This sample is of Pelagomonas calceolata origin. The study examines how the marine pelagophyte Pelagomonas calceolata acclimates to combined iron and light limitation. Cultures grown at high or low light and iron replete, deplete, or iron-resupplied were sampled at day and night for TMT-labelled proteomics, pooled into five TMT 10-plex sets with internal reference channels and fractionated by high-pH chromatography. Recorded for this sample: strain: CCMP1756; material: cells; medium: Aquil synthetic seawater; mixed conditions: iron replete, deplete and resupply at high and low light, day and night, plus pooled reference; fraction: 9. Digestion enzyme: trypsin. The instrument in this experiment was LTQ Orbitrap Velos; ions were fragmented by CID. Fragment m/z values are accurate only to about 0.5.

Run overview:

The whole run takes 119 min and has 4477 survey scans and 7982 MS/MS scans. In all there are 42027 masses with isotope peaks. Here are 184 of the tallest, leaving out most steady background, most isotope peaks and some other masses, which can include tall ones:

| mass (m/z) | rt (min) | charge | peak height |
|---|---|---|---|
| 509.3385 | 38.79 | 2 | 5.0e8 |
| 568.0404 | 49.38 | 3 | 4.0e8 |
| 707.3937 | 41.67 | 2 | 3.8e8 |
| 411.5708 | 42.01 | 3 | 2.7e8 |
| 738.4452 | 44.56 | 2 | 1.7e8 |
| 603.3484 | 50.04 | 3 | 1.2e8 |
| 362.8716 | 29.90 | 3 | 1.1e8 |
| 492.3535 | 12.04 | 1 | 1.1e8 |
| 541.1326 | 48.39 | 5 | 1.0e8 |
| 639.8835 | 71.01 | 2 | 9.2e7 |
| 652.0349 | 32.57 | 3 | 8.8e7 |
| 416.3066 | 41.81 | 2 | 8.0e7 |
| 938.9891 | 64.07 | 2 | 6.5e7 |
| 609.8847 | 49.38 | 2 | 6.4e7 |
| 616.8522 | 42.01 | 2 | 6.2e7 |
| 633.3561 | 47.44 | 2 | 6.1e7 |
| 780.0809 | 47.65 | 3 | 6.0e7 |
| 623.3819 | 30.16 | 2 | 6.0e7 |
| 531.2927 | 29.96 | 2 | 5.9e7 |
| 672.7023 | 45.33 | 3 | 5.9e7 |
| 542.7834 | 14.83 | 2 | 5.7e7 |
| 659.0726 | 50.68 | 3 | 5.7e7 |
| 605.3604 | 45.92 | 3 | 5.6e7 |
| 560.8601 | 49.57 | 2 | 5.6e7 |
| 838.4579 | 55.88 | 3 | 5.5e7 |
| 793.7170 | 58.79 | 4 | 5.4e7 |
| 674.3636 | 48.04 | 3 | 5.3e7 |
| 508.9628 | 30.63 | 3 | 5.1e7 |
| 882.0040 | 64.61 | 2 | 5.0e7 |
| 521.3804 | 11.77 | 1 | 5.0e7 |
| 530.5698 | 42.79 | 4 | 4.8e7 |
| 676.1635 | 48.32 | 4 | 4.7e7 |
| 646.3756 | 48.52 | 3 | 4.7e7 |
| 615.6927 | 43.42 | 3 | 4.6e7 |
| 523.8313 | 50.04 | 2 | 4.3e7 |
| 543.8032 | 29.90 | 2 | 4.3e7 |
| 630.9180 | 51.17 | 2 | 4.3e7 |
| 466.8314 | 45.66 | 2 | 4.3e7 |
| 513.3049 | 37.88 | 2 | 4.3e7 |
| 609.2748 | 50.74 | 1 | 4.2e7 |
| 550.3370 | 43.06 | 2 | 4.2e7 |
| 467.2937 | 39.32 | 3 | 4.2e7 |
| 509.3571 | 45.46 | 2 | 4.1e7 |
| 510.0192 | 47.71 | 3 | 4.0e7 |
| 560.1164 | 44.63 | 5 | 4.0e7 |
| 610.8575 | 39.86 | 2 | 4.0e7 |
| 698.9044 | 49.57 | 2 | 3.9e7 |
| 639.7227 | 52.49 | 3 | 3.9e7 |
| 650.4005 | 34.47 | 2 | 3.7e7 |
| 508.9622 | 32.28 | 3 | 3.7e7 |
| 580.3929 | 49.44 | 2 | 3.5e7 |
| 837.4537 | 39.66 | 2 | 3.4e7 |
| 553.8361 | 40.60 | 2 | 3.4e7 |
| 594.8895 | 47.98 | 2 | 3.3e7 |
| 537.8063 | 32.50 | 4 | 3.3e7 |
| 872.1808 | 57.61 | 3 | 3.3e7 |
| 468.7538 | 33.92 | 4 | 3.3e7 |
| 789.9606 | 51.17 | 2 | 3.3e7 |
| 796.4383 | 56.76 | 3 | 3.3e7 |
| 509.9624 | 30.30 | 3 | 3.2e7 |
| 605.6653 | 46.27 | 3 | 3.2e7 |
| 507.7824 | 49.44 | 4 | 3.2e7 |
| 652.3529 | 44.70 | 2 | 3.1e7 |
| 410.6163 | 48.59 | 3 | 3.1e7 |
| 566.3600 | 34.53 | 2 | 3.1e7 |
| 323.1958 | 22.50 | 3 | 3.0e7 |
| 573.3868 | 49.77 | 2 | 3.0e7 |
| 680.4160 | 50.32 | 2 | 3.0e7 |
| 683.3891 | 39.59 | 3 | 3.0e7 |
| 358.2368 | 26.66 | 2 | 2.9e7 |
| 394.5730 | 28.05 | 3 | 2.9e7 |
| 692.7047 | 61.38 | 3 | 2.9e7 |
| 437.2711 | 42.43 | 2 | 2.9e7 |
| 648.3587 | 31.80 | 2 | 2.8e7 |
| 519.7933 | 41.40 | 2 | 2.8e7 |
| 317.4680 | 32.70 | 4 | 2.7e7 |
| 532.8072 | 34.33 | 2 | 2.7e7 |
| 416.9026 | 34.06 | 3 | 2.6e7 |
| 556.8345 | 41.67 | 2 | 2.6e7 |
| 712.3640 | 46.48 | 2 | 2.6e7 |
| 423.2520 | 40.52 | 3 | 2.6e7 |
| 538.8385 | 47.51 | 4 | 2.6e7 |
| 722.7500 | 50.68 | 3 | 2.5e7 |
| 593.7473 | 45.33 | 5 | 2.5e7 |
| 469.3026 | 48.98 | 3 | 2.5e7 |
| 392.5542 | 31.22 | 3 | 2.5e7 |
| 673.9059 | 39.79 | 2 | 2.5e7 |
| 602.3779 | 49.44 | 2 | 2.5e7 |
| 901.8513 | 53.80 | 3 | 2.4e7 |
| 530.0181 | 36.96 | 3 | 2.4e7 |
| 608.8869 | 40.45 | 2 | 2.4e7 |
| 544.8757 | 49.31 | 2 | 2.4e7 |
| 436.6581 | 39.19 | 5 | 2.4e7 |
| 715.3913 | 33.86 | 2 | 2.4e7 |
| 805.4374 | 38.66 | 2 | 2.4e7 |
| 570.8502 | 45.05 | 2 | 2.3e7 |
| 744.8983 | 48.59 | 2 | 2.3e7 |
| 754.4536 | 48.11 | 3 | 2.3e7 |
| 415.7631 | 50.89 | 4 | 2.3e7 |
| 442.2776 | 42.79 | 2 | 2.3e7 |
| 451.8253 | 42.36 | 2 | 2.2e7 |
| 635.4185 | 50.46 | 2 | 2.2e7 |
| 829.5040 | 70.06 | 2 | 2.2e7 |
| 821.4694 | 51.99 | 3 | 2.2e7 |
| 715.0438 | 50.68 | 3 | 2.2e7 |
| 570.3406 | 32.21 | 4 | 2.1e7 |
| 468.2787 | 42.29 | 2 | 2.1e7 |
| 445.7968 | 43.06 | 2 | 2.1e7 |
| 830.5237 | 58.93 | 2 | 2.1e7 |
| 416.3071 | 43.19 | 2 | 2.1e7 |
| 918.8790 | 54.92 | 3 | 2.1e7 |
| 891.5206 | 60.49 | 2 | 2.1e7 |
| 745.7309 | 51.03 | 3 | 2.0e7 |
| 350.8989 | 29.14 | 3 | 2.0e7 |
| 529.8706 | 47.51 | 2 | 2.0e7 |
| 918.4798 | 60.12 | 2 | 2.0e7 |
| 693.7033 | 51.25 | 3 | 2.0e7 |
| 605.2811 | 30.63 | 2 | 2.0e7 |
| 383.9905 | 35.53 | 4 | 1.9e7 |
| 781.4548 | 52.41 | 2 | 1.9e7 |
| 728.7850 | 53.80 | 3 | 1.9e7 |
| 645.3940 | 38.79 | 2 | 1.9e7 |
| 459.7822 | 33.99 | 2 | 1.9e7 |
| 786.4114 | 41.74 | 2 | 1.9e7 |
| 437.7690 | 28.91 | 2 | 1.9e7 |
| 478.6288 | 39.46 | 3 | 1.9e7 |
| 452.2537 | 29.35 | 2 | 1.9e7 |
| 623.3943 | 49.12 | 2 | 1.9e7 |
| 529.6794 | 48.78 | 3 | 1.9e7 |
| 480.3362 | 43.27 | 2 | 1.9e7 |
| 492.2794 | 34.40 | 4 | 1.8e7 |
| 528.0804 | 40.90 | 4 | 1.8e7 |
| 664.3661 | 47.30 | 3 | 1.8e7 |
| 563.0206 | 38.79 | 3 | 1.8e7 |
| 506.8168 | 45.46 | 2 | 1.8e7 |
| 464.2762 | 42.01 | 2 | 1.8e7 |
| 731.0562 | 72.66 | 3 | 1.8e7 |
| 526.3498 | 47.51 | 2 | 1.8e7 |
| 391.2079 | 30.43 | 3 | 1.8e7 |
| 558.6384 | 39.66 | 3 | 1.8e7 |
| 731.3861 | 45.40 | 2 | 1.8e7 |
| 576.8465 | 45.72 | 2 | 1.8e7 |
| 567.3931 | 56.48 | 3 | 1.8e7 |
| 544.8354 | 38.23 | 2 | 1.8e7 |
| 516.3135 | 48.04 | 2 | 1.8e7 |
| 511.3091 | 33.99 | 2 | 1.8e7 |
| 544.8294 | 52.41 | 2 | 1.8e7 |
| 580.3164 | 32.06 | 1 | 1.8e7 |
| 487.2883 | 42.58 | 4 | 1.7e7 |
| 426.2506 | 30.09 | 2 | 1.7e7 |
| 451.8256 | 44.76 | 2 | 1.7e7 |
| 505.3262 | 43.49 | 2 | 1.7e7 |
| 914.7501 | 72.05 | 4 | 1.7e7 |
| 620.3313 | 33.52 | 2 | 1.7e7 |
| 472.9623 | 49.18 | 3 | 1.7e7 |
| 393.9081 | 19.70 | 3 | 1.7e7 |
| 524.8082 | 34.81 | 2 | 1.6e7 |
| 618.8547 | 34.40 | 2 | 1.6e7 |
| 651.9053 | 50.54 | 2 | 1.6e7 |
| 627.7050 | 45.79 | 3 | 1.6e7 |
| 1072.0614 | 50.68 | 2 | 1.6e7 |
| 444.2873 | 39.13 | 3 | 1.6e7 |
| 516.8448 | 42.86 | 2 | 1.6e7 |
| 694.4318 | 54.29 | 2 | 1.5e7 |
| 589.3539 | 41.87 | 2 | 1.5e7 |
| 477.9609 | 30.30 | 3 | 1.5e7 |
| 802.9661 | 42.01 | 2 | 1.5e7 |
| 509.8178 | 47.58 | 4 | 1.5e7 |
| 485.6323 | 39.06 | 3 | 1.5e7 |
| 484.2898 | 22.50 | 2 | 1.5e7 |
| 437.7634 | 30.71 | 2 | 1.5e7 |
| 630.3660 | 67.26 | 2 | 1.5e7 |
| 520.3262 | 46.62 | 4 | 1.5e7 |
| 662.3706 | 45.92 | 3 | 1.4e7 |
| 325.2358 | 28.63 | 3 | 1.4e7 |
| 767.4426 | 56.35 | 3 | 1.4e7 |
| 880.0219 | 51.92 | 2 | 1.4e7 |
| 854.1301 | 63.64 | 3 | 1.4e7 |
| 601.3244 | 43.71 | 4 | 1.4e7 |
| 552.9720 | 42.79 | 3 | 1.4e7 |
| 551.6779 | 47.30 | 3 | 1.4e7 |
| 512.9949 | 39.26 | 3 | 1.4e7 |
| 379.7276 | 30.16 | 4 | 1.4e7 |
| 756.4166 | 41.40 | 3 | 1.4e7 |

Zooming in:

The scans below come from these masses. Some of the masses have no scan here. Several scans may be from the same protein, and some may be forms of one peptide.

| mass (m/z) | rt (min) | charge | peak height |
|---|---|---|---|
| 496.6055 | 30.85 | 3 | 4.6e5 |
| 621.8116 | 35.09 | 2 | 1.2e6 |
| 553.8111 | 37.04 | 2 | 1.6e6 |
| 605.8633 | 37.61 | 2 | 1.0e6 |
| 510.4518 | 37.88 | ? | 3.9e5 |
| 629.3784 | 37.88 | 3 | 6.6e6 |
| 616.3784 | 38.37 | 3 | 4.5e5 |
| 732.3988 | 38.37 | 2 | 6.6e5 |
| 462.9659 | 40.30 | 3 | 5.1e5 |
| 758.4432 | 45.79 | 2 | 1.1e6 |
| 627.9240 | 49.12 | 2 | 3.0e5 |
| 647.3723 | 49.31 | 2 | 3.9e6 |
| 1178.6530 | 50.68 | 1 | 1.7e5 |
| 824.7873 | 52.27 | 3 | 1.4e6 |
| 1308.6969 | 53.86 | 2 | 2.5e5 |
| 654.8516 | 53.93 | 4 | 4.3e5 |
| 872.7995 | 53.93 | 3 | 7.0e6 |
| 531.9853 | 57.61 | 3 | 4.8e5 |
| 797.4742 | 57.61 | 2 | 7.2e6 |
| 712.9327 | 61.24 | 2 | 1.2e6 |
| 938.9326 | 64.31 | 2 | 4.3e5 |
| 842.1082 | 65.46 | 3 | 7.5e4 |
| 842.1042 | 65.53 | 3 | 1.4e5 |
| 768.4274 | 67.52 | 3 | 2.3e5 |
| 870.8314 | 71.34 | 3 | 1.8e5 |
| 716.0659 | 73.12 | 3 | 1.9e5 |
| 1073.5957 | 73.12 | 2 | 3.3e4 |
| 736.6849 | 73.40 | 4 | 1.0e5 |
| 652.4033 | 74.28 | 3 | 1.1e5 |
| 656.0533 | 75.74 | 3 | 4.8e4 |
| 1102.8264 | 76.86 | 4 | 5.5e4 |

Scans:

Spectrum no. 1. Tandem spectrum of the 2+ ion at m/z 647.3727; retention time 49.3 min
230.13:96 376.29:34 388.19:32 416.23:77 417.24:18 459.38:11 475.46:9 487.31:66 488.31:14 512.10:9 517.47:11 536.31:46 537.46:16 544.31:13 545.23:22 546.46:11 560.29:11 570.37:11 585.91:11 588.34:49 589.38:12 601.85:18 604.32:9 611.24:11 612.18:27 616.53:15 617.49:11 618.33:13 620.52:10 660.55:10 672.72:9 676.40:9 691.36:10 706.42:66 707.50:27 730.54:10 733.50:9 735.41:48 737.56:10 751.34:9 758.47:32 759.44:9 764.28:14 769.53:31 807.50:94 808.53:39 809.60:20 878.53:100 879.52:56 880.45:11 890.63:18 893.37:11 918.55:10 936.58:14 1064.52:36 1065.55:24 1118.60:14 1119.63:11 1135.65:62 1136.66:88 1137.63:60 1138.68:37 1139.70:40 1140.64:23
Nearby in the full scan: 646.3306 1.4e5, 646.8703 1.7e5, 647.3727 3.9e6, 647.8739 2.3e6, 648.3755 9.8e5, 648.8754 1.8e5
Interpretation: (+229.16)-WATGLC(+57.02)K(+229.16)
Estimated confidence: high
From: Kinesin-like protein (PECAL_3P18540, A0A8J2WZ48)
Assigned peaks:
376.29	y1
536.31	y2
706.42	y4
807.50	y5
878.53	y6
416.23	b1
487.31	b2
588.34	b3
758.47	b5
918.55	b6
570.37	b3-H2O
388.19	a1
459.38	a2
560.29	a3
417.24	b1 M+1
488.31	b2 M+1
537.46	y2 M+1
589.38	b3 M+1
707.50	y4 M+1
759.44	b5 M+1
808.53	y5 M+1
879.52	y6 M+1

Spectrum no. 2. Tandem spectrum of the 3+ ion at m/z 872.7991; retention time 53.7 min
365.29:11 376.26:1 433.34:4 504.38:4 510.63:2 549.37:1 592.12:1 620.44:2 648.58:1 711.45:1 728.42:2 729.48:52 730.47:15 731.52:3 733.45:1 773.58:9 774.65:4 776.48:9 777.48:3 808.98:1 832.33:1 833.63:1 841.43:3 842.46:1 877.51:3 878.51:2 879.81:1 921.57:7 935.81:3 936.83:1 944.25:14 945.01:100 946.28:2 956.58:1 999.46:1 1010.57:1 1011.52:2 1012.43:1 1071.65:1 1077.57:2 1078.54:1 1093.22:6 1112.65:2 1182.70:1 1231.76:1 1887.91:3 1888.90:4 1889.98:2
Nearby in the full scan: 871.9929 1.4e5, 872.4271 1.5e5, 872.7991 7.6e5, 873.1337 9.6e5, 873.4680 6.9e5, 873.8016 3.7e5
Interpretation: (+229.16)-GYVAGVTPQEQWDNIPQAGK(+229.16)
Estimated confidence: high
From: Plastid light harvesting protein (PCAL00307_LOCUS15840, A0A7S4A0Z1)
Assigned peaks:
376.26	y1
433.34	y2
504.38	y3
729.48	y5
365.29	y5++
1071.65	y8
549.37	b3
776.48	b6
877.51	b7
1231.76	b10
773.58	b12++
1887.91	b15
944.25	b15++
730.47	y5 M+1
777.48	b6 M+1
878.51	b7 M+1
1888.90	b15 M+1

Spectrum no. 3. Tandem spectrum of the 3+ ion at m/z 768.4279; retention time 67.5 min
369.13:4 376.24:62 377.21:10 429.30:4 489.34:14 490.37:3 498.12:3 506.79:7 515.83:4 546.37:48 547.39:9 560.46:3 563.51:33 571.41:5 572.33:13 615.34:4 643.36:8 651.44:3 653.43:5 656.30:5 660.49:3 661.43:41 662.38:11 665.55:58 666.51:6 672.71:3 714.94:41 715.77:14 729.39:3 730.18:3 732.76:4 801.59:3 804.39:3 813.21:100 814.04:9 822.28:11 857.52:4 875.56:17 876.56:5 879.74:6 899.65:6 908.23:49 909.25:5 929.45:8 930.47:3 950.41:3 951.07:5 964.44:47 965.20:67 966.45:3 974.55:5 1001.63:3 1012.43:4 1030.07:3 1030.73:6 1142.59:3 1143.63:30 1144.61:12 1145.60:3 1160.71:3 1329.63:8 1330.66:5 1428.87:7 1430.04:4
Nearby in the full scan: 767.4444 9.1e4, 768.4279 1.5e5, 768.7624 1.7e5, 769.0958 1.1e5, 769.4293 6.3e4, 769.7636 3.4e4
Interpretation: (+229.16)-AAQADDGATLWVTIDGIK(+229.16)
Estimated confidence: high
From: Uncharacterized protein (PECAL_1P30140, A0A8J2S6V4)
Assigned peaks:
376.24	y1
489.34	y2
546.37	y3
661.43	y4
875.56	y6
974.55	y7
1160.71	y8
571.41	b4
929.45	b8
515.83	b9++
572.33	b10++
1329.63	b11
665.55	b11++
714.94	b12++
822.28	b14++
908.23	b16++
964.44	b17++
643.36	y4-H2O
857.52	y6-H2O
1142.59	y8-H2O
1012.43	b9-H2O
506.79	b9-H2O++
563.51	b10-H2O++
656.30	b11-H2O++
813.21	b14-H2O++
1143.63	b10 or y8-NH3
377.21	y1 M+1
490.37	y2 M+1
547.39	y3 M+1
662.38	y4 M+1
876.56	y6 M+1
930.47	b8 M+1
1330.66	b11 M+1

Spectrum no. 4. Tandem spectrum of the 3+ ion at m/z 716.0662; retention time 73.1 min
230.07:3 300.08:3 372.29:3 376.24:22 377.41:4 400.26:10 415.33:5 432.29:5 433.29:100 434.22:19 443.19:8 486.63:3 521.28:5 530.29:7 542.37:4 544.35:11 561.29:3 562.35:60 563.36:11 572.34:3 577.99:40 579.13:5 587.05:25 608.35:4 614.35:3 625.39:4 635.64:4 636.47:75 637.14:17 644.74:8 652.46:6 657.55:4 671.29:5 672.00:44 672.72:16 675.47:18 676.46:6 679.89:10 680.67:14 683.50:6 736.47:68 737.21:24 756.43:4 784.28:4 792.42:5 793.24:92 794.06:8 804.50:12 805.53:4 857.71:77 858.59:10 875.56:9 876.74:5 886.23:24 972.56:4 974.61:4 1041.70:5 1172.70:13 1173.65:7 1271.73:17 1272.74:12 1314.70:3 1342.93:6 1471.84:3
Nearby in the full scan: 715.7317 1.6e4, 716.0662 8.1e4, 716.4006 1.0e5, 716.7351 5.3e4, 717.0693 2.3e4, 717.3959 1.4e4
Interpretation: (+229.16)-GLPQMTDSLVAELEGK(+229.16)
Estimated confidence: high
From: Protochlorophyllide reductase (PCAL00307_LOCUS2676, A0A7S3ZM38)
Assigned peaks:
376.24	y1
433.29	y2
562.35	y3
675.47	y4
804.50	y5
875.56	y6
974.61	y7
400.26	b2
625.39	b4
756.43	b5
972.56	b7
530.29	b8++
1172.70	b9
587.05	b9++
1271.73	b10
636.47	b10++
672.00	b11++
1471.84	b12
736.47	b12++
793.24	b13++
857.71	b14++
886.23	b15++
415.33	y2-H2O
608.35	b4-NH3
521.28	b8-H2O++
577.99	b9-H2O++
372.29	a2
544.35	y8++ or y3-H2O
377.41	y1 M+1
434.22	y2 M+1
563.36	y3 M+1
676.46	y4 M+1
805.53	y5 M+1
876.74	y6 M+1
1173.65	b9 M+1
1272.74	b10 M+1

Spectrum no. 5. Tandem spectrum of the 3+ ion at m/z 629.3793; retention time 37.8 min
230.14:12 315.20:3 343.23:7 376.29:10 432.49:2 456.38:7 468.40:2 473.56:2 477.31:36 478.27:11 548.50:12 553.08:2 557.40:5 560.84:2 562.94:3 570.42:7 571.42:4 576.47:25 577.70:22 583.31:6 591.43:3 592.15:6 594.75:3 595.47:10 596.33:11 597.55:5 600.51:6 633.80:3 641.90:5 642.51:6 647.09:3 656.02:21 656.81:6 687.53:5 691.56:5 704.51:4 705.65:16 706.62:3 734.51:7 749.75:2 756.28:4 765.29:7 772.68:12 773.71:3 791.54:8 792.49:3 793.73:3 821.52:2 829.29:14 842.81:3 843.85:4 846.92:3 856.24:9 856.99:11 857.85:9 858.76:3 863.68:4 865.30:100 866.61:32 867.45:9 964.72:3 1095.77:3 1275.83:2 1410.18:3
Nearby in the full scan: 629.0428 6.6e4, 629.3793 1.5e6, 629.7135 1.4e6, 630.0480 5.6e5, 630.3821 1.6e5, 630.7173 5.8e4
Interpretation: (+229.16)-LLRPGNTNSQVTK(+229.16)
Estimated confidence: high
From: Kinesin-like protein (PECAL_3P18540, A0A8J2WZ48)
Assigned peaks:
376.29	y1
477.31	y2
576.47	y3
704.51	y4
791.54	y5
560.84	y8++
772.68	y12++
343.23	b1
456.38	b2
1095.77	b8
548.50	b8++
656.02	b10++
705.65	b11++
687.53	y4-NH3
595.47	b3-NH3
691.56	b4-H2O
315.20	a1
478.27	y2 M+1
792.49	y5 M+1

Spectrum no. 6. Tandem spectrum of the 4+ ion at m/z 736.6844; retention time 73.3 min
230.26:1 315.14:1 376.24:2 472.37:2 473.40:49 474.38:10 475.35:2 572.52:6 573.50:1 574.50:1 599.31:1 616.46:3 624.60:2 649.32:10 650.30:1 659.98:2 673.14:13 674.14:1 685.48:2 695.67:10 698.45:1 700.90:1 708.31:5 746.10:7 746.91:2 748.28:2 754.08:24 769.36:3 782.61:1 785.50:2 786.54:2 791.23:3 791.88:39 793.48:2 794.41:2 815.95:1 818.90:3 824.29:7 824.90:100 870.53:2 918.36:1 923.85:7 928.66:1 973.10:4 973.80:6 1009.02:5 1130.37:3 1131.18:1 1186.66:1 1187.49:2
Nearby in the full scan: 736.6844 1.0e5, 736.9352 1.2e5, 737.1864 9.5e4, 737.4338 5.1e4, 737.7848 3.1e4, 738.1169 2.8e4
Interpretation: (+229.16)-K(+229.16)FPFGVLAATPEEVAQDLVPK(+229.16)
Estimated confidence: high
From: Protochlorophyllide reductase (PCAL00307_LOCUS2676, A0A7S3ZM38)
Assigned peaks:
473.40	y2
572.52	y3
624.60	b7++
659.98	b8++
695.67	b9++
746.10	b10++
923.85	b13++
973.10	b14++
1130.37	b17++
785.50	b11-H2O++
474.38	y2 M+1
573.50	y3 M+1

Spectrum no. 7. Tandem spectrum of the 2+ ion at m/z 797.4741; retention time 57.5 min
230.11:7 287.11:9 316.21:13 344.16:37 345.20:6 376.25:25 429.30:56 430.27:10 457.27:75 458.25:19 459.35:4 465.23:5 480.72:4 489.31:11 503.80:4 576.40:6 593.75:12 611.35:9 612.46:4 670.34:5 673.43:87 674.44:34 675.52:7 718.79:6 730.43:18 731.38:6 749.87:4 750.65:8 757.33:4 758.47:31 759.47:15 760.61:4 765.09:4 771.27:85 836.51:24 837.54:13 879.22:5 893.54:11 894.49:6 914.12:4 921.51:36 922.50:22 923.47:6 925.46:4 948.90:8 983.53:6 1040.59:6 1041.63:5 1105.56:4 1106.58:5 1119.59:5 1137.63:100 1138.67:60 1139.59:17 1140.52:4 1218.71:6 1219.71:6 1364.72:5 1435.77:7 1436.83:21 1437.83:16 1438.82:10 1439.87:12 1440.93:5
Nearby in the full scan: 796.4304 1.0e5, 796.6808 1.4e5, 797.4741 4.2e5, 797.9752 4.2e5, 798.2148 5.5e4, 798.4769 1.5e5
Interpretation: (+229.16)-GGLPGFYPSIK(+229.16)
Estimated confidence: high
From: Plastid light harvesting protein (PCAL00307_LOCUS15840, A0A7S4A0Z1)
Assigned peaks:
376.25	y1
489.31	y2
576.40	y3
673.43	y4
836.51	y5
983.53	y6
1040.59	y7
1137.63	y8
287.11	b1
344.16	b2
457.27	b3
611.35	b5
758.47	b6
921.51	b7
1105.56	b9
1218.71	b10
1119.59	y8-H2O
316.21	a2
429.30	a3
730.43	a6
893.54	a7
458.25	b3 M+1
612.46	b5 M+1
674.44	y4 M+1
759.47	b6 M+1
837.54	y5 M+1
922.50	b7 M+1
1041.63	y7 M+1
1138.67	y8 M+1
1219.71	b10 M+1

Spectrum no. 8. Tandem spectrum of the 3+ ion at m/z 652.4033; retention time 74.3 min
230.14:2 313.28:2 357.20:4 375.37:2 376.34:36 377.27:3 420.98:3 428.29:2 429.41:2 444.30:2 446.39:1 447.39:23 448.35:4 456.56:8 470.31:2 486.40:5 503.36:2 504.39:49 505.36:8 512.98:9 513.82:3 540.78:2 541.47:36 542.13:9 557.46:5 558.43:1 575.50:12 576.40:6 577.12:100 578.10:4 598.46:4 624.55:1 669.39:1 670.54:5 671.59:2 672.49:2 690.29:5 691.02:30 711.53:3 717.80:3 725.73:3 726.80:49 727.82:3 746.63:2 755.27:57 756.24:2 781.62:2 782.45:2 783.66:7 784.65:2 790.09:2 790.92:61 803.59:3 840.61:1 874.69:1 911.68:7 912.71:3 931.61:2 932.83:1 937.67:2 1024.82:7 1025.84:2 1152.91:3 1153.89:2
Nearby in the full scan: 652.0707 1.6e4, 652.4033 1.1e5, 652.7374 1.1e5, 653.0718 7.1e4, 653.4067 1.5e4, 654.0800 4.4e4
Interpretation: (+229.16)-DVLLLGALGALDAGAK(+229.16)
Estimated confidence: high
From: Uncharacterized protein (PECAL_6P07180, A0A8J2T0N3)
Assigned peaks:
376.34	y1
447.39	y2
504.39	y3
575.50	y4
803.59	y6
931.61	y8
670.54	b4
783.66	b5
840.61	b6
911.68	b7
1024.82	b8
512.98	b8++
541.47	b9++
1152.91	b10
577.12	b10++
691.02	b12++
726.80	b13++
755.27	b14++
790.92	b15++
486.40	y3-H2O
672.49	y5-H2O
781.62	b15-H2O++
377.27	y1 M+1
448.35	y2 M+1
505.36	y3 M+1
576.40	y4 M+1
671.59	b4 M+1
784.65	b5 M+1
912.71	b7 M+1
1025.84	b8 M+1
1153.89	b10 M+1

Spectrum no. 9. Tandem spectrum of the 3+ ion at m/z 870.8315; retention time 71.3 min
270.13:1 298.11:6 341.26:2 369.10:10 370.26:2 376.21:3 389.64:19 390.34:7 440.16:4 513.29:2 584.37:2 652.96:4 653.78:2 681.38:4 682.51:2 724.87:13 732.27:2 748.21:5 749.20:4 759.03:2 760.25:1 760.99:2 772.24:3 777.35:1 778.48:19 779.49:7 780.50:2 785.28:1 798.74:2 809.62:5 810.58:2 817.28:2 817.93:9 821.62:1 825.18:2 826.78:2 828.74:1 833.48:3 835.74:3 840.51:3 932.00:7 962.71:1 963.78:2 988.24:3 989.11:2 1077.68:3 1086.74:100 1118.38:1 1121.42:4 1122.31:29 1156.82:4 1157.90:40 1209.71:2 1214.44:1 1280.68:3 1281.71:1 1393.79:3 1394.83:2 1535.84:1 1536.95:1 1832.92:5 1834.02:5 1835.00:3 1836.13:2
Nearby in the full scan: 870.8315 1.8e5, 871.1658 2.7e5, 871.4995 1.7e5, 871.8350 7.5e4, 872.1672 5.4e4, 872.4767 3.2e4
Interpretation: (+42.01)-AAIAAPVLIDLTDRADALPPAHK(+229.16)
Estimated confidence: high
From: Uncharacterized protein (PCAL00307_LOCUS8558, A0A7S4E679)
Assigned peaks:
376.21	y1
513.29	y2
681.38	y4
778.48	y5
389.64	y5++
760.99	y12++
817.93	y13++
932.00	y15++
988.24	y16++
724.87	y18+++
1121.42	y19++
748.21	y19+++
809.62	y21+++
298.11	b3
369.10	b4
440.16	b5
1832.92	b18
370.26	b4 M+1
682.51	y4 M+1
779.49	y5 M+1
1834.02	b18 M+1

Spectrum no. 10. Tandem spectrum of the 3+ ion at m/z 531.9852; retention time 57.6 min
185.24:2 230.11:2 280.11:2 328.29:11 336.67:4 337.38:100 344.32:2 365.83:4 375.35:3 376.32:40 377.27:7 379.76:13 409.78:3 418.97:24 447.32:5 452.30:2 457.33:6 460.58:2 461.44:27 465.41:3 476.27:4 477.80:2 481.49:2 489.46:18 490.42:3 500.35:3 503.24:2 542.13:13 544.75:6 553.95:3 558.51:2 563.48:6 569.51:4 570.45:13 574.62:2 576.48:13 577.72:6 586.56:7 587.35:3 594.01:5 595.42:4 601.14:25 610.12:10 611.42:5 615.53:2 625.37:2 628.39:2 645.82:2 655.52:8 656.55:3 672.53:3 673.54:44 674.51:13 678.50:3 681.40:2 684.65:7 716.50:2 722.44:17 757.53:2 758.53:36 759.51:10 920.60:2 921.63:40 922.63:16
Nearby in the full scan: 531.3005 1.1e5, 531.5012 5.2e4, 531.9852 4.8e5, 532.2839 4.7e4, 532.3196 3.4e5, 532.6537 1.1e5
Same neutral mass as scan 7, in a different charge state and at about the same time. Shared peaks include scan 7's b3, b5, b6, b7, y1, y2, y3 and y4.
Interpretation: (+229.16)-GGLPGFYPSIK(+229.16)
Estimated confidence: high
From: Plastid light harvesting protein (PCAL00307_LOCUS15840, A0A7S4A0Z1)
Assigned peaks:
376.32	y1
489.46	y2
576.48	y3
673.54	y4
337.38	y4++
418.97	y5++
569.51	y8++
344.32	b2
457.33	b3
611.42	b5
758.53	b6
379.76	b6++
921.63	b7
461.44	b7++
610.12	b10++
558.51	y3-H2O
655.52	y4-H2O
452.30	b7-H2O++
601.14	b10-H2O++
377.27	y1 M+1
490.42	y2 M+1
674.51	y4 M+1
759.51	b6 M+1
922.63	b7 M+1

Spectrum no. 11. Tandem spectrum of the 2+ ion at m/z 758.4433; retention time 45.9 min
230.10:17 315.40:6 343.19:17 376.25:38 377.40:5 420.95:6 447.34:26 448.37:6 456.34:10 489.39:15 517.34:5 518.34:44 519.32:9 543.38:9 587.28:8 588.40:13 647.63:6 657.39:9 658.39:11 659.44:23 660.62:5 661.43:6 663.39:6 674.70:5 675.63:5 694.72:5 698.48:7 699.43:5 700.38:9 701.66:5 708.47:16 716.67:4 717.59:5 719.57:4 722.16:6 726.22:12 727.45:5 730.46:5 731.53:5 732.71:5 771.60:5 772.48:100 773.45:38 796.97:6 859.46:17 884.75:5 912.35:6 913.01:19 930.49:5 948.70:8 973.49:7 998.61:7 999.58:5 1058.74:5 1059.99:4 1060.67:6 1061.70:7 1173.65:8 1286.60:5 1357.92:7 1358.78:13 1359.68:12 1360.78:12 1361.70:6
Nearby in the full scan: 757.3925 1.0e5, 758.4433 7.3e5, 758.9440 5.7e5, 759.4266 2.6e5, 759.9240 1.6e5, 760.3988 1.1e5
Interpretation: (+229.16)-LLSNDPEAAK(+229.16)
Estimated confidence: high
From: Beta-adaptin appendage C-terminal subdomain domain-containing protein (PECAL_3P09450, A0A8J2SIB4)
Assigned peaks:
376.25	y1
447.34	y2
518.34	y3
859.46	y6
973.49	y7
1060.67	y8
1173.65	y9
587.28	y9++
343.19	b1
456.34	b2
543.38	b3
657.39	b4
772.48	b5
998.61	b7
377.40	y1 M+1
448.37	y2 M+1
519.32	y3 M+1
773.45	b5 M+1

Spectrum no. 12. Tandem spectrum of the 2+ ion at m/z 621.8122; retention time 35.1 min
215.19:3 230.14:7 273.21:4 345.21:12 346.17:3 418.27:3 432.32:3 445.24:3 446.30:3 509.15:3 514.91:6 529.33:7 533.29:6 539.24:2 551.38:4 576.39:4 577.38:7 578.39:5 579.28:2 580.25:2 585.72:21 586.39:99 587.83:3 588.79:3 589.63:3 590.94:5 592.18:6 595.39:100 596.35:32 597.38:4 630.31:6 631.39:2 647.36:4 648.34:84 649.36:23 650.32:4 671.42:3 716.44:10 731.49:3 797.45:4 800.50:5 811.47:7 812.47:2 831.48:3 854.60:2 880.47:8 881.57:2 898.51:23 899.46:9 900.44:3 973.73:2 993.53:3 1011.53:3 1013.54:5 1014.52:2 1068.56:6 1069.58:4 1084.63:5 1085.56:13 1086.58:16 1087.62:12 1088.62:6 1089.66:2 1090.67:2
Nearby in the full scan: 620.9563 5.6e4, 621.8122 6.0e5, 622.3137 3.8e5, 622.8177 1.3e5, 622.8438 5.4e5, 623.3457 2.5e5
Interpretation: (+229.16)-DTSDYSIGR
Estimated confidence: high
From: Uncharacterized protein (PECAL_3P12240, A0A8J2X268)
Assigned peaks:
432.32	y4
595.39	y5
797.45	y7
898.51	y8
446.30	b2
533.29	b3
648.34	b4
811.47	b5
1011.53	b7
1068.56	b8
215.19	y2-NH3
577.38	y5-H2O
630.31	b4-H2O
993.53	b7-H2O
418.27	a2
345.21	b1 or y3
880.47	b6-H2O or y8-H2O
596.35	y5 M+1
631.39	b4-H2O M+1
649.36	b4 M+1
812.47	b5 M+1
899.46	y8 M+1
1069.58	b8 M+1

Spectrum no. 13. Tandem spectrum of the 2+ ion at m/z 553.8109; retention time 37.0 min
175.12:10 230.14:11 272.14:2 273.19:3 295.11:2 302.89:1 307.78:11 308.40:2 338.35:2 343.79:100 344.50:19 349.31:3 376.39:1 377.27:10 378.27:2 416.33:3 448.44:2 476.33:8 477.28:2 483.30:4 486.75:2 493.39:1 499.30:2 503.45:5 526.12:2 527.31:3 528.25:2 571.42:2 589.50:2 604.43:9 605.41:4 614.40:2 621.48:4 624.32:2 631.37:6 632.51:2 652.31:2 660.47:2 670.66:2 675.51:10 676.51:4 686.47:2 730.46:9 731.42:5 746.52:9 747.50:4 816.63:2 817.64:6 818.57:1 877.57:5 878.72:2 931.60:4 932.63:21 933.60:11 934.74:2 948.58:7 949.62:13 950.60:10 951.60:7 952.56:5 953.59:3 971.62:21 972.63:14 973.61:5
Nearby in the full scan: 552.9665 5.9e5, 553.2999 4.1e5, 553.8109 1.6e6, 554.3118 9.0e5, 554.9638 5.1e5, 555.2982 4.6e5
Interpretation: (+229.16)-FVQAAADR
Estimated confidence: fairly high
From: acetylornithine transaminase (PECAL_2P31610, A0A8J2SC26)
Assigned peaks:
175.12	y1
503.45	y5
631.37	y6
730.46	y7
377.27	b1
476.33	b2
604.43	b3
675.51	b4
746.52	b5
817.64	b6
932.63	b7
272.14	y2-H2O
273.19	y2-NH3
614.40	y6-NH3
349.31	a1
378.27	b1 M+1
477.28	b2 M+1
605.41	b3 M+1
632.51	y6 M+1
676.51	b4 M+1
731.42	y7 M+1
747.50	b5 M+1
818.57	b6 M+1
933.60	b7 M+1

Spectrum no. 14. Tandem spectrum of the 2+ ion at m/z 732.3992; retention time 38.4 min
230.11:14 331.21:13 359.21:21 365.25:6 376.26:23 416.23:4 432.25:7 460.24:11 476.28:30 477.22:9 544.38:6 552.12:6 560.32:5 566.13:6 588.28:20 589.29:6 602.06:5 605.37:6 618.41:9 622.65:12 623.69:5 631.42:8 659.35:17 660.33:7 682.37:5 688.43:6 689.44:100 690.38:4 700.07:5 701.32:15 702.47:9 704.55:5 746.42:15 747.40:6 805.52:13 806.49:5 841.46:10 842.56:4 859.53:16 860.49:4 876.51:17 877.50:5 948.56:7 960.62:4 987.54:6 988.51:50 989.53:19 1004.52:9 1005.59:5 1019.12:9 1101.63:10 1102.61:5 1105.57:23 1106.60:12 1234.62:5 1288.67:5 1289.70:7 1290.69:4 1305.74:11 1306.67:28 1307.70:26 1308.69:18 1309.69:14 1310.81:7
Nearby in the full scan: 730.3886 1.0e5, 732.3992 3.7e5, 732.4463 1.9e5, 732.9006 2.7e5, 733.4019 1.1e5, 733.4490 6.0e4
Interpretation: (+229.16)-ETQASIEITSR
Estimated confidence: high
From: Uncharacterized protein (PECAL_3P12240, A0A8J2X268)
Assigned peaks:
476.28	y4
605.37	y5
805.52	y7
876.51	y8
1004.52	y9
1105.57	y10
359.21	b1
460.24	b2
588.28	b3
659.35	b4
746.42	b5
859.53	b6
988.51	b7
1101.63	b8
1289.70	b10
701.32	y6-NH3
987.54	y9-NH3
841.46	b6-H2O
331.21	a1
432.25	a2
560.32	a3
631.42	a4
960.62	a7
477.22	y4 M+1
589.29	b3 M+1
660.33	b4 M+1
747.40	b5 M+1
806.49	y7 M+1
860.49	b6 M+1
877.50	y8 M+1
989.53	b7 M+1
1005.59	y9 M+1
1102.61	b8 M+1
1106.60	y10 M+1
1290.69	b10 M+1

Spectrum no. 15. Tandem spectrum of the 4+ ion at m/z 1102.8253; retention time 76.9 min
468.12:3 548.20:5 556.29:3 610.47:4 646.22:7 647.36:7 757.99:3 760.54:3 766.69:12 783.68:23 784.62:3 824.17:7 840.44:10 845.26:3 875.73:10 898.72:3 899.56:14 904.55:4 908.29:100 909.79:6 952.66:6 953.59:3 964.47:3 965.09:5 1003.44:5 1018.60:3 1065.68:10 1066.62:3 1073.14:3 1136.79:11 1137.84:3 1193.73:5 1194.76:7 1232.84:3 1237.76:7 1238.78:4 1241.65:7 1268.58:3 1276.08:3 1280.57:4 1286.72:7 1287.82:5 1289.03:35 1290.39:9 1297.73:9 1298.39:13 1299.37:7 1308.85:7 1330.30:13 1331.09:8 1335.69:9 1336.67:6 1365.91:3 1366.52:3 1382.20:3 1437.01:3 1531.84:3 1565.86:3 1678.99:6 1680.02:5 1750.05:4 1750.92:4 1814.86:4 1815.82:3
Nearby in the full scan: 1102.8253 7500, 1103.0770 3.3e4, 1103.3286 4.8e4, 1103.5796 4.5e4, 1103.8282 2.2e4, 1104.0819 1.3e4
Interpretation: (+229.16)-VLNPISVLATAQEIASWNQDTLPADPVSTENGSIVSNTAR
Estimated confidence: high
From: Uncharacterized protein (PECAL_3P12240, A0A8J2X268)
Assigned peaks:
548.20	y5
647.36	y6
760.54	y7
904.55	y9
1018.60	y10
1335.69	y13
1531.84	y15
1814.86	y18
908.29	y18++
964.47	y19++
1193.73	y23++
1286.72	y24++
1330.30	y25++
1365.91	y26++
556.29	b3
952.66	b7
1065.68	b8
1136.79	b9
1237.76	b10
1308.85	b11
1437.01	b12
1565.86	b13
783.68	b13++
1678.99	b14
1750.05	b15
875.73	b15++
1297.73	b22++
1289.03	b22-H2O++
766.69	y15++ or b5
953.59	b7 M+1
1066.62	b8 M+1
1137.84	b9 M+1
1238.78	b10 M+1
1336.67	y13 M+1
1680.02	b14 M+1
1750.92	b15 M+1
1815.82	y18 M+1

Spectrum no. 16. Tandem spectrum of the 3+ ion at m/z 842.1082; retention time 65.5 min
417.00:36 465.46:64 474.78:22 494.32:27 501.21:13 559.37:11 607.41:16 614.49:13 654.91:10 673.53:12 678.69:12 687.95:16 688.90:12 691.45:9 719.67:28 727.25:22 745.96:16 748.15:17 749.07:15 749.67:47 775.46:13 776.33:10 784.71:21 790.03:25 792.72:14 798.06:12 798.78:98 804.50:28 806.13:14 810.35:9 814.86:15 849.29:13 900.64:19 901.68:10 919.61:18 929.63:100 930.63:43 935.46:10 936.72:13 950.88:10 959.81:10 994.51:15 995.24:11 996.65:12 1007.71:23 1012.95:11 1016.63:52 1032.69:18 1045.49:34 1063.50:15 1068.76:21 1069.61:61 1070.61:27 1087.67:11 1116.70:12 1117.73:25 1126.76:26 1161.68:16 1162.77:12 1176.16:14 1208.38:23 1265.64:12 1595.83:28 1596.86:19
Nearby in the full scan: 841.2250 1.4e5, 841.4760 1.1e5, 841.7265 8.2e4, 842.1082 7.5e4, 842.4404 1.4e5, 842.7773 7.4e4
Interpretation: (+229.16)-AFTAALDLEM(+15.99)EGTPPQLGYVR
Estimated confidence: fairly high
From: Redoxin domain-containing protein (PECAL_3P06880, A0A8J2X1S9)
Assigned peaks:
494.32	y4
607.41	y5
417.00	y7++
929.63	y8
465.46	y8++
1087.67	y10
691.45	b5
804.50	b6
919.61	b7
1032.69	b8
1161.68	b9
654.91	b10++
719.67	b11++
748.15	b12++
1595.83	b13
798.78	b13++
959.81	b16++
673.53	y12-H2O++ or b5-H2O
930.63	y8 M+1
1162.77	b9 M+1
1596.86	b13 M+1

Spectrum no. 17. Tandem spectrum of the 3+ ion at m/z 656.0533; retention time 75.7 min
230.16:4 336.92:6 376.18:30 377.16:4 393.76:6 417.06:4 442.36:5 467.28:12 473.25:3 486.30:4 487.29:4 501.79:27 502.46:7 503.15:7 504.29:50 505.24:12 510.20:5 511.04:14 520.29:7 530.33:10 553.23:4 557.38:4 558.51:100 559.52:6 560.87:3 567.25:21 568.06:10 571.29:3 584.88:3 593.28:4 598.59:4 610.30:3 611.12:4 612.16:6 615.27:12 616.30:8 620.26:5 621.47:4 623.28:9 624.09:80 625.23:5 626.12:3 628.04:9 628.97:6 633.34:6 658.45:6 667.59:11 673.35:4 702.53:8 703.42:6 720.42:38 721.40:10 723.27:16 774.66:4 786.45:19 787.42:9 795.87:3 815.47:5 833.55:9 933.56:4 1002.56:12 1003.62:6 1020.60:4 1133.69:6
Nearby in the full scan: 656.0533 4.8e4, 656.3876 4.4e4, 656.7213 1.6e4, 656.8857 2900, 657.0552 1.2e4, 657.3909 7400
Interpretation: (+229.16)-AAMLGIFSLLSEQK(+229.16)
Estimated confidence: high
From: Plastid light harvesting protein (PCAL00307_LOCUS15840, A0A7S4A0Z1)
Assigned peaks:
376.18	y1
504.29	y2
633.34	y3
720.42	y4
503.15	b3
673.35	b5
786.45	b6
933.56	b7
467.28	b7++
1020.60	b8
511.04	b8++
1133.69	b9
567.25	b9++
624.09	b10++
667.59	b11++
795.87	b13++
486.30	y2-H2O
815.47	y5-H2O
1002.56	b8-H2O
501.79	b8-H2O++
558.51	b9-H2O++
833.55	y5 or y13++
377.16	y1 M+1
505.24	y2 M+1
721.40	y4 M+1
787.42	b6 M+1
1003.62	b8-H2O M+1

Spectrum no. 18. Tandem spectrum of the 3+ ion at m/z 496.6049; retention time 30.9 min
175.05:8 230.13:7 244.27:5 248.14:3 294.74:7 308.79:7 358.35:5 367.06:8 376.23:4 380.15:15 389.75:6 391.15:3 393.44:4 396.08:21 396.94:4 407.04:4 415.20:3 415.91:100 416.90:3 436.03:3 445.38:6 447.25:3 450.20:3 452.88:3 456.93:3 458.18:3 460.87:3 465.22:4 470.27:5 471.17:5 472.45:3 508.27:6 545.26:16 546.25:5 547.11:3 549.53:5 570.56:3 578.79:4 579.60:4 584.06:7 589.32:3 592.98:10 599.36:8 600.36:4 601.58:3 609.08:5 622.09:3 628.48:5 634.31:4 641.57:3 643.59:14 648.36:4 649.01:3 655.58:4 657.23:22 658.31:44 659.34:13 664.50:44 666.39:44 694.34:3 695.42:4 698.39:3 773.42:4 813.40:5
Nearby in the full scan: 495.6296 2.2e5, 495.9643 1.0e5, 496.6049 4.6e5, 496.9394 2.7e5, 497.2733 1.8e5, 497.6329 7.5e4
Interpretation: (+229.16)-TREVDLGPSER
Estimated confidence: high
From: C2 domain-containing protein (PECAL_3P06660, A0A8J2SH51)
Assigned peaks:
175.05	y1
391.15	y3
545.26	y5
658.31	y6
773.42	y7
415.91	b5++
592.98	b9++
657.23	b10++
599.36	b3-NH3
546.25	y5 M+1
600.36	b3-NH3 M+1
659.34	y6 M+1

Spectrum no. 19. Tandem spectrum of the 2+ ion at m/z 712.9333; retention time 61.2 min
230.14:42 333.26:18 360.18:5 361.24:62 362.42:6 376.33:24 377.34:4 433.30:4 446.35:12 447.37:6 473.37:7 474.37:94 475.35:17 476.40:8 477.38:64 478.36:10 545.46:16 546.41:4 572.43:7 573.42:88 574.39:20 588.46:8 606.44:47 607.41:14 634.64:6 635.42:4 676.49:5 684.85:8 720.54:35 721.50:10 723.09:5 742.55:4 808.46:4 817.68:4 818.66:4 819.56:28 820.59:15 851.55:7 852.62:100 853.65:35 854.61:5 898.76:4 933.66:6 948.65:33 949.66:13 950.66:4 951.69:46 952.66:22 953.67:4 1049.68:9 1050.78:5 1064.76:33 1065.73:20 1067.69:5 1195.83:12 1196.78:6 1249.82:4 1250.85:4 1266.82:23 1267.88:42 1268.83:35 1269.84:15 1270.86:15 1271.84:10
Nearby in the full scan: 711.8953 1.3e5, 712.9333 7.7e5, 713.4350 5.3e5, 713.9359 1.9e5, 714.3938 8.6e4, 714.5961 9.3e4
Interpretation: (+229.16)-MLVFVETK(+229.16)
Estimated confidence: high
From: Kinesin-like protein (PECAL_3P18540, A0A8J2WZ48)
Assigned peaks:
376.33	y1
477.38	y2
606.44	y3
852.62	y5
951.69	y6
1064.76	y7
361.24	b1
474.37	b2
573.42	b3
720.54	b4
819.56	b5
948.65	b6
1049.68	b7
588.46	y3-H2O
933.66	y6-H2O
333.26	a1
446.35	a2
545.46	a3
362.42	b1 M+1
377.34	y1 M+1
475.35	b2 M+1
478.36	y2 M+1
574.39	b3 M+1
607.41	y3 M+1
721.50	b4 M+1
820.59	b5 M+1
853.65	y5 M+1
949.66	b6 M+1
952.66	y6 M+1
1050.78	b7 M+1
1065.73	y7 M+1

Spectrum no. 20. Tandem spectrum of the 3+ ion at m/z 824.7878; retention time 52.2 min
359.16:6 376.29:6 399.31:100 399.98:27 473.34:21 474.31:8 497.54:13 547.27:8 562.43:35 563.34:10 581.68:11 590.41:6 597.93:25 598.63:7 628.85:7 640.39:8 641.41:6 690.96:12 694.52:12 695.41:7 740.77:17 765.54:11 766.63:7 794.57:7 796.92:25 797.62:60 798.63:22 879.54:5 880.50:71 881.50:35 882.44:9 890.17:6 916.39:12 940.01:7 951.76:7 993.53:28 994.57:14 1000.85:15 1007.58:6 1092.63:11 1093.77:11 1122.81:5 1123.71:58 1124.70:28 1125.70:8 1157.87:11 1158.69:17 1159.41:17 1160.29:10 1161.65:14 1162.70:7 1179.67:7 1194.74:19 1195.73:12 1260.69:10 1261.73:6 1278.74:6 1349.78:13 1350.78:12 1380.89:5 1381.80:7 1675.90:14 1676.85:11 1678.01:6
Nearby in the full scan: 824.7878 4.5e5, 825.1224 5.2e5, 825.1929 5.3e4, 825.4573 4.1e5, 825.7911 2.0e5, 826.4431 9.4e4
Interpretation: (+229.16)-ETSFADIVSVAPNDPARPK(+229.16)
Estimated confidence: high
From: C2 domain-containing protein (PECAL_3P06660, A0A8J2SH51)
Assigned peaks:
376.29	y1
473.34	y2
797.62	y5
1123.71	y8
562.43	y8++
1194.74	y9
597.93	y9++
1380.89	y11
690.96	y11++
740.77	y12++
796.92	y13++
890.17	y15++
547.27	b3
694.52	b4
765.54	b5
880.50	b6
993.53	b7
497.54	b7++
1092.63	b8
1179.67	b9
590.41	b9++
1278.74	b10
1349.78	b11
1675.90	b14
1000.85	b17++
1161.65	b9-H2O
1260.69	b10-H2O
399.31	y5++ or y9+++
474.31	y2 M+1
695.41	b4 M+1
766.63	b5 M+1
798.63	y5 M+1
881.50	b6 M+1
994.57	b7 M+1
1124.70	y8 M+1
1162.70	b9-H2O M+1
1195.73	y9 M+1
1261.73	b10-H2O M+1
1350.78	b11 M+1
1676.85	b14 M+1

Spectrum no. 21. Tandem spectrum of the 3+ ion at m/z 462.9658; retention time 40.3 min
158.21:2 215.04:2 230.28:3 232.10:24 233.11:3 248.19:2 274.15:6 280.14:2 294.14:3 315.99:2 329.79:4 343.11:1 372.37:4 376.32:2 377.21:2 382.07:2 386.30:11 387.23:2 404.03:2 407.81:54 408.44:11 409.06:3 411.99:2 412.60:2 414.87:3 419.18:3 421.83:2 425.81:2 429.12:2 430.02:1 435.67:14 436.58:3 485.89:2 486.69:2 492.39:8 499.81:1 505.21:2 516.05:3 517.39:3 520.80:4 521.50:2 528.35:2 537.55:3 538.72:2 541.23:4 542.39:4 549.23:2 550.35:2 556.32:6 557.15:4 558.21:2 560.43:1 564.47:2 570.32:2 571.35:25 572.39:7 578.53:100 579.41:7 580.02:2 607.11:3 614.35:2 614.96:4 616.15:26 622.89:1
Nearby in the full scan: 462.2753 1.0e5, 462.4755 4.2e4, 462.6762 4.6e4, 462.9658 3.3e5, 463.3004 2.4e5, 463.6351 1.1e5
Interpretation: (+229.16)-K(+229.16)ALVLGDGR
Estimated confidence: high
From: RRM Nup35-type domain-containing protein (PECAL_6P03820, A0A8J2SRQ8)
Assigned peaks:
232.10	y2
517.39	y5
616.15	y6
386.30	b3++
435.67	b4++
578.53	b7++

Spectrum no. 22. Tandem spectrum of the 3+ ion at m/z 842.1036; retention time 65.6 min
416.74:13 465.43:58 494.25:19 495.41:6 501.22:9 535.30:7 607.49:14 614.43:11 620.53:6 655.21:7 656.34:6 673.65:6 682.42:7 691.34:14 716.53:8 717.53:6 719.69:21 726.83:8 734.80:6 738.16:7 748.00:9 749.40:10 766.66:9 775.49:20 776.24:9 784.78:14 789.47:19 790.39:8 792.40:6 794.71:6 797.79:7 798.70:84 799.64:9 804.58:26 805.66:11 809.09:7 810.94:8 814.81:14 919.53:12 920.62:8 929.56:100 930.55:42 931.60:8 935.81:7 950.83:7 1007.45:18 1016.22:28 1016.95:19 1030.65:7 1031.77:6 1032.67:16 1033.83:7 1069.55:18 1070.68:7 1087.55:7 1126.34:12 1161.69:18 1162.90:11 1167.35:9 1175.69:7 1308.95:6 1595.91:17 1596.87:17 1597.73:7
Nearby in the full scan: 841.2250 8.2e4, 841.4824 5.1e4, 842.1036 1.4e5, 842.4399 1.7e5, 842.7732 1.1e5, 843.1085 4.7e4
Same precursor as scan 16 and at about the same time. Shared peaks include that scan's b13, b13++, y4, y5, y7++, y8, y8++ and y10.
Interpretation: (+229.16)-AFTAALDLEM(+15.99)EGTPPQLGYVR
Estimated confidence: high
From: Redoxin domain-containing protein (PECAL_3P06880, A0A8J2X1S9)
Assigned peaks:
494.25	y4
607.49	y5
416.74	y7++
929.56	y8
465.43	y8++
1030.65	y9
1087.55	y10
682.42	y12++
620.53	b4
691.34	b5
804.58	b6
919.53	b7
1032.67	b8
1161.69	b9
719.69	b11++
748.00	b12++
1595.91	b13
798.70	b13++
1016.22	b17++
1126.34	b19++
1175.69	b20++
535.30	y10-H2O++
789.47	b13-H2O++
495.41	y4 M+1
805.66	b6 M+1
920.62	b7 M+1
930.55	y8 M+1
1033.83	b8 M+1
1596.87	b13 M+1

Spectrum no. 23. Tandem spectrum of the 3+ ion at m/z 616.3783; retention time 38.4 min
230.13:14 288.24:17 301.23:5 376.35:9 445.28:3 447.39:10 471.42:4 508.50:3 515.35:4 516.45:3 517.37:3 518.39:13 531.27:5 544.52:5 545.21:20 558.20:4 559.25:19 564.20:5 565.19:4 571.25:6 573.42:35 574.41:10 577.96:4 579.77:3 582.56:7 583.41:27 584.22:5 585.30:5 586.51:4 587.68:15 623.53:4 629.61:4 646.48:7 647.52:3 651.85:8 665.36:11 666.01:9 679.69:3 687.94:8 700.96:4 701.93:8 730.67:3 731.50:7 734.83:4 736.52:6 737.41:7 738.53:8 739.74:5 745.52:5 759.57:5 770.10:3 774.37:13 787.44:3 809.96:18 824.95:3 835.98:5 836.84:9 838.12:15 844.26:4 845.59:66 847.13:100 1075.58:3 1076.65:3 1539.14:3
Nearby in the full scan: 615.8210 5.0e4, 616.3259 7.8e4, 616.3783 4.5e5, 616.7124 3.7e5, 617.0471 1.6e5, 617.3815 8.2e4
Interpretation: (+229.16)-AATEEK(+229.16)LQAAK(+229.16)
Estimated confidence: high
From: Uncharacterized protein (PCAL00307_LOCUS8558, A0A7S4E679)
Assigned peaks:
376.35	y1
447.39	y2
518.39	y3
646.48	y4
759.57	y5
559.25	y6++
623.53	y7++
687.94	y8++
738.53	y9++
774.37	y10++
301.23	b1
731.50	b5
545.21	b6++
665.36	b8++
700.96	b9++
736.52	b10++
445.28	a3
647.52	y4 M+1

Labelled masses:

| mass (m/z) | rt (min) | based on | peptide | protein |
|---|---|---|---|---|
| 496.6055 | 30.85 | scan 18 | (+229.16)-TREVDLGPSER | C2 domain-containing protein (A0A8J2SH51) |
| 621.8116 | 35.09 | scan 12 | (+229.16)-DTSDYSIGR | Uncharacterized protein (A0A8J2X268) |
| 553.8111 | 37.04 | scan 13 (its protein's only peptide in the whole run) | (+229.16)-FVQAAADR | acetylornithine transaminase (A0A8J2SC26) (rests on one peptide) |
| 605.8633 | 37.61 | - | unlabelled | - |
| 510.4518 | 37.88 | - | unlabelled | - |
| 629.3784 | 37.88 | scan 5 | (+229.16)-LLRPGNTNSQVTK(+229.16) | Kinesin-like protein (A0A8J2WZ48) |
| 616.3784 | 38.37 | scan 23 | (+229.16)-AATEEK(+229.16)LQAAK(+229.16) | Uncharacterized protein (A0A7S4E679) |
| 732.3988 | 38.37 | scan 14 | (+229.16)-ETQASIEITSR | Uncharacterized protein (A0A8J2X268) |
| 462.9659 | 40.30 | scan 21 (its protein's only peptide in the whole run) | (+229.16)-K(+229.16)ALVLGDGR | RRM Nup35-type domain-containing protein (A0A8J2SRQ8) (rests on one peptide) |
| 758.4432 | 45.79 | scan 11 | (+229.16)-LLSNDPEAAK(+229.16) | Beta-adaptin appendage C-terminal subdomain domain-containing protein (A0A8J2SIB4) |
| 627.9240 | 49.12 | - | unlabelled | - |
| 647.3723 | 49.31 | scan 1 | (+229.16)-WATGLC(+57.02)K(+229.16) | Kinesin-like protein (A0A8J2WZ48) |
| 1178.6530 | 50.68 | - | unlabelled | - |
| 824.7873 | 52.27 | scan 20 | (+229.16)-ETSFADIVSVAPNDPARPK(+229.16) | C2 domain-containing protein (A0A8J2SH51) |
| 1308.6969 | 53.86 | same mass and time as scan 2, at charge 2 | (+229.16)-GYVAGVTPQEQWDNIPQAGK(+229.16) | Plastid light harvesting protein (A0A7S4A0Z1) |
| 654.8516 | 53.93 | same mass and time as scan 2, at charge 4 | (+229.16)-GYVAGVTPQEQWDNIPQAGK(+229.16) | Plastid light harvesting protein (A0A7S4A0Z1) |
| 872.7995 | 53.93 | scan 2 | (+229.16)-GYVAGVTPQEQWDNIPQAGK(+229.16) | Plastid light harvesting protein (A0A7S4A0Z1) |
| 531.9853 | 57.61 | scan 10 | (+229.16)-GGLPGFYPSIK(+229.16) | Plastid light harvesting protein (A0A7S4A0Z1) |
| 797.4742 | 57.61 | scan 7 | (+229.16)-GGLPGFYPSIK(+229.16) | Plastid light harvesting protein (A0A7S4A0Z1) |
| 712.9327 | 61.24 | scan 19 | (+229.16)-MLVFVETK(+229.16) | Kinesin-like protein (A0A8J2WZ48) |
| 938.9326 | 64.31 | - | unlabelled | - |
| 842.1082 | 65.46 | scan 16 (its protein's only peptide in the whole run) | (+229.16)-AFTAALDLEM(+15.99)EGTPPQLGYVR | Redoxin domain-containing protein (A0A8J2X1S9) (rests on one peptide) |
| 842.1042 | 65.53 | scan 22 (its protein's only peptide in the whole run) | (+229.16)-AFTAALDLEM(+15.99)EGTPPQLGYVR | Redoxin domain-containing protein (A0A8J2X1S9) (rests on one peptide) |
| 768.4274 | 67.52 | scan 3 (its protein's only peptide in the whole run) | (+229.16)-AAQADDGATLWVTIDGIK(+229.16) | Uncharacterized protein (A0A8J2S6V4) (rests on one peptide) |
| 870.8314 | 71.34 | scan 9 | (+42.01)-AAIAAPVLIDLTDRADALPPAHK(+229.16) | Uncharacterized protein (A0A7S4E679) |
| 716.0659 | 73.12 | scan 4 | (+229.16)-GLPQMTDSLVAELEGK(+229.16) | Protochlorophyllide reductase (A0A7S3ZM38) |
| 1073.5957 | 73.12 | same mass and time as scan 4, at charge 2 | (+229.16)-GLPQMTDSLVAELEGK(+229.16) | Protochlorophyllide reductase (A0A7S3ZM38) |
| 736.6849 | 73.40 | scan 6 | (+229.16)-K(+229.16)FPFGVLAATPEEVAQDLVPK(+229.16) | Protochlorophyllide reductase (A0A7S3ZM38) |
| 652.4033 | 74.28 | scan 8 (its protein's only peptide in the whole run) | (+229.16)-DVLLLGALGALDAGAK(+229.16) | Uncharacterized protein (A0A8J2T0N3) (rests on one peptide) |
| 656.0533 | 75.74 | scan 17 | (+229.16)-AAMLGIFSLLSEQK(+229.16) | Plastid light harvesting protein (A0A7S4A0Z1) |
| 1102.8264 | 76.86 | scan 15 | (+229.16)-VLNPISVLATAQEIASWNQDTLPADPVSTENGSIVSNTAR | Uncharacterized protein (A0A8J2X268) |

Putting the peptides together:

- Scans 1, 5 and 19: 3 peptides of Kinesin-like protein (PECAL_3P18540, A0A8J2WZ48). These scans cover residues 34-46, 792-799 and 900-906 of its 945 residues.
- Scans 2, 7, 10 and 17: 3 peptides of Plastid light harvesting protein (PCAL00307_LOCUS15840, A0A7S4A0Z1). These scans cover residues 118-137, 166-176 and 215-228 of its 262 residues.
- Scans 4 and 6: 2 peptides of Protochlorophyllide reductase (PCAL00307_LOCUS2676, A0A7S3ZM38). These scans cover residues 276-291 and 330-350 of its 409 residues.
- Scans 9 and 23: 2 peptides of Uncharacterized protein (PCAL00307_LOCUS8558, A0A7S4E679). These scans cover residues 2-24 and 273-283 of its 297 residues.
- Scans 12, 14 and 15: 3 peptides of Uncharacterized protein (PECAL_3P12240, A0A8J2X268). These scans cover residues 2658-2666, 3044-3083 and 3294-3304 of its 4191 residues.
- Scans 18 and 20: 2 peptides of C2 domain-containing protein (PECAL_3P06660, A0A8J2SH51). These scans cover residues 78-88 and 735-753 of its 886 residues.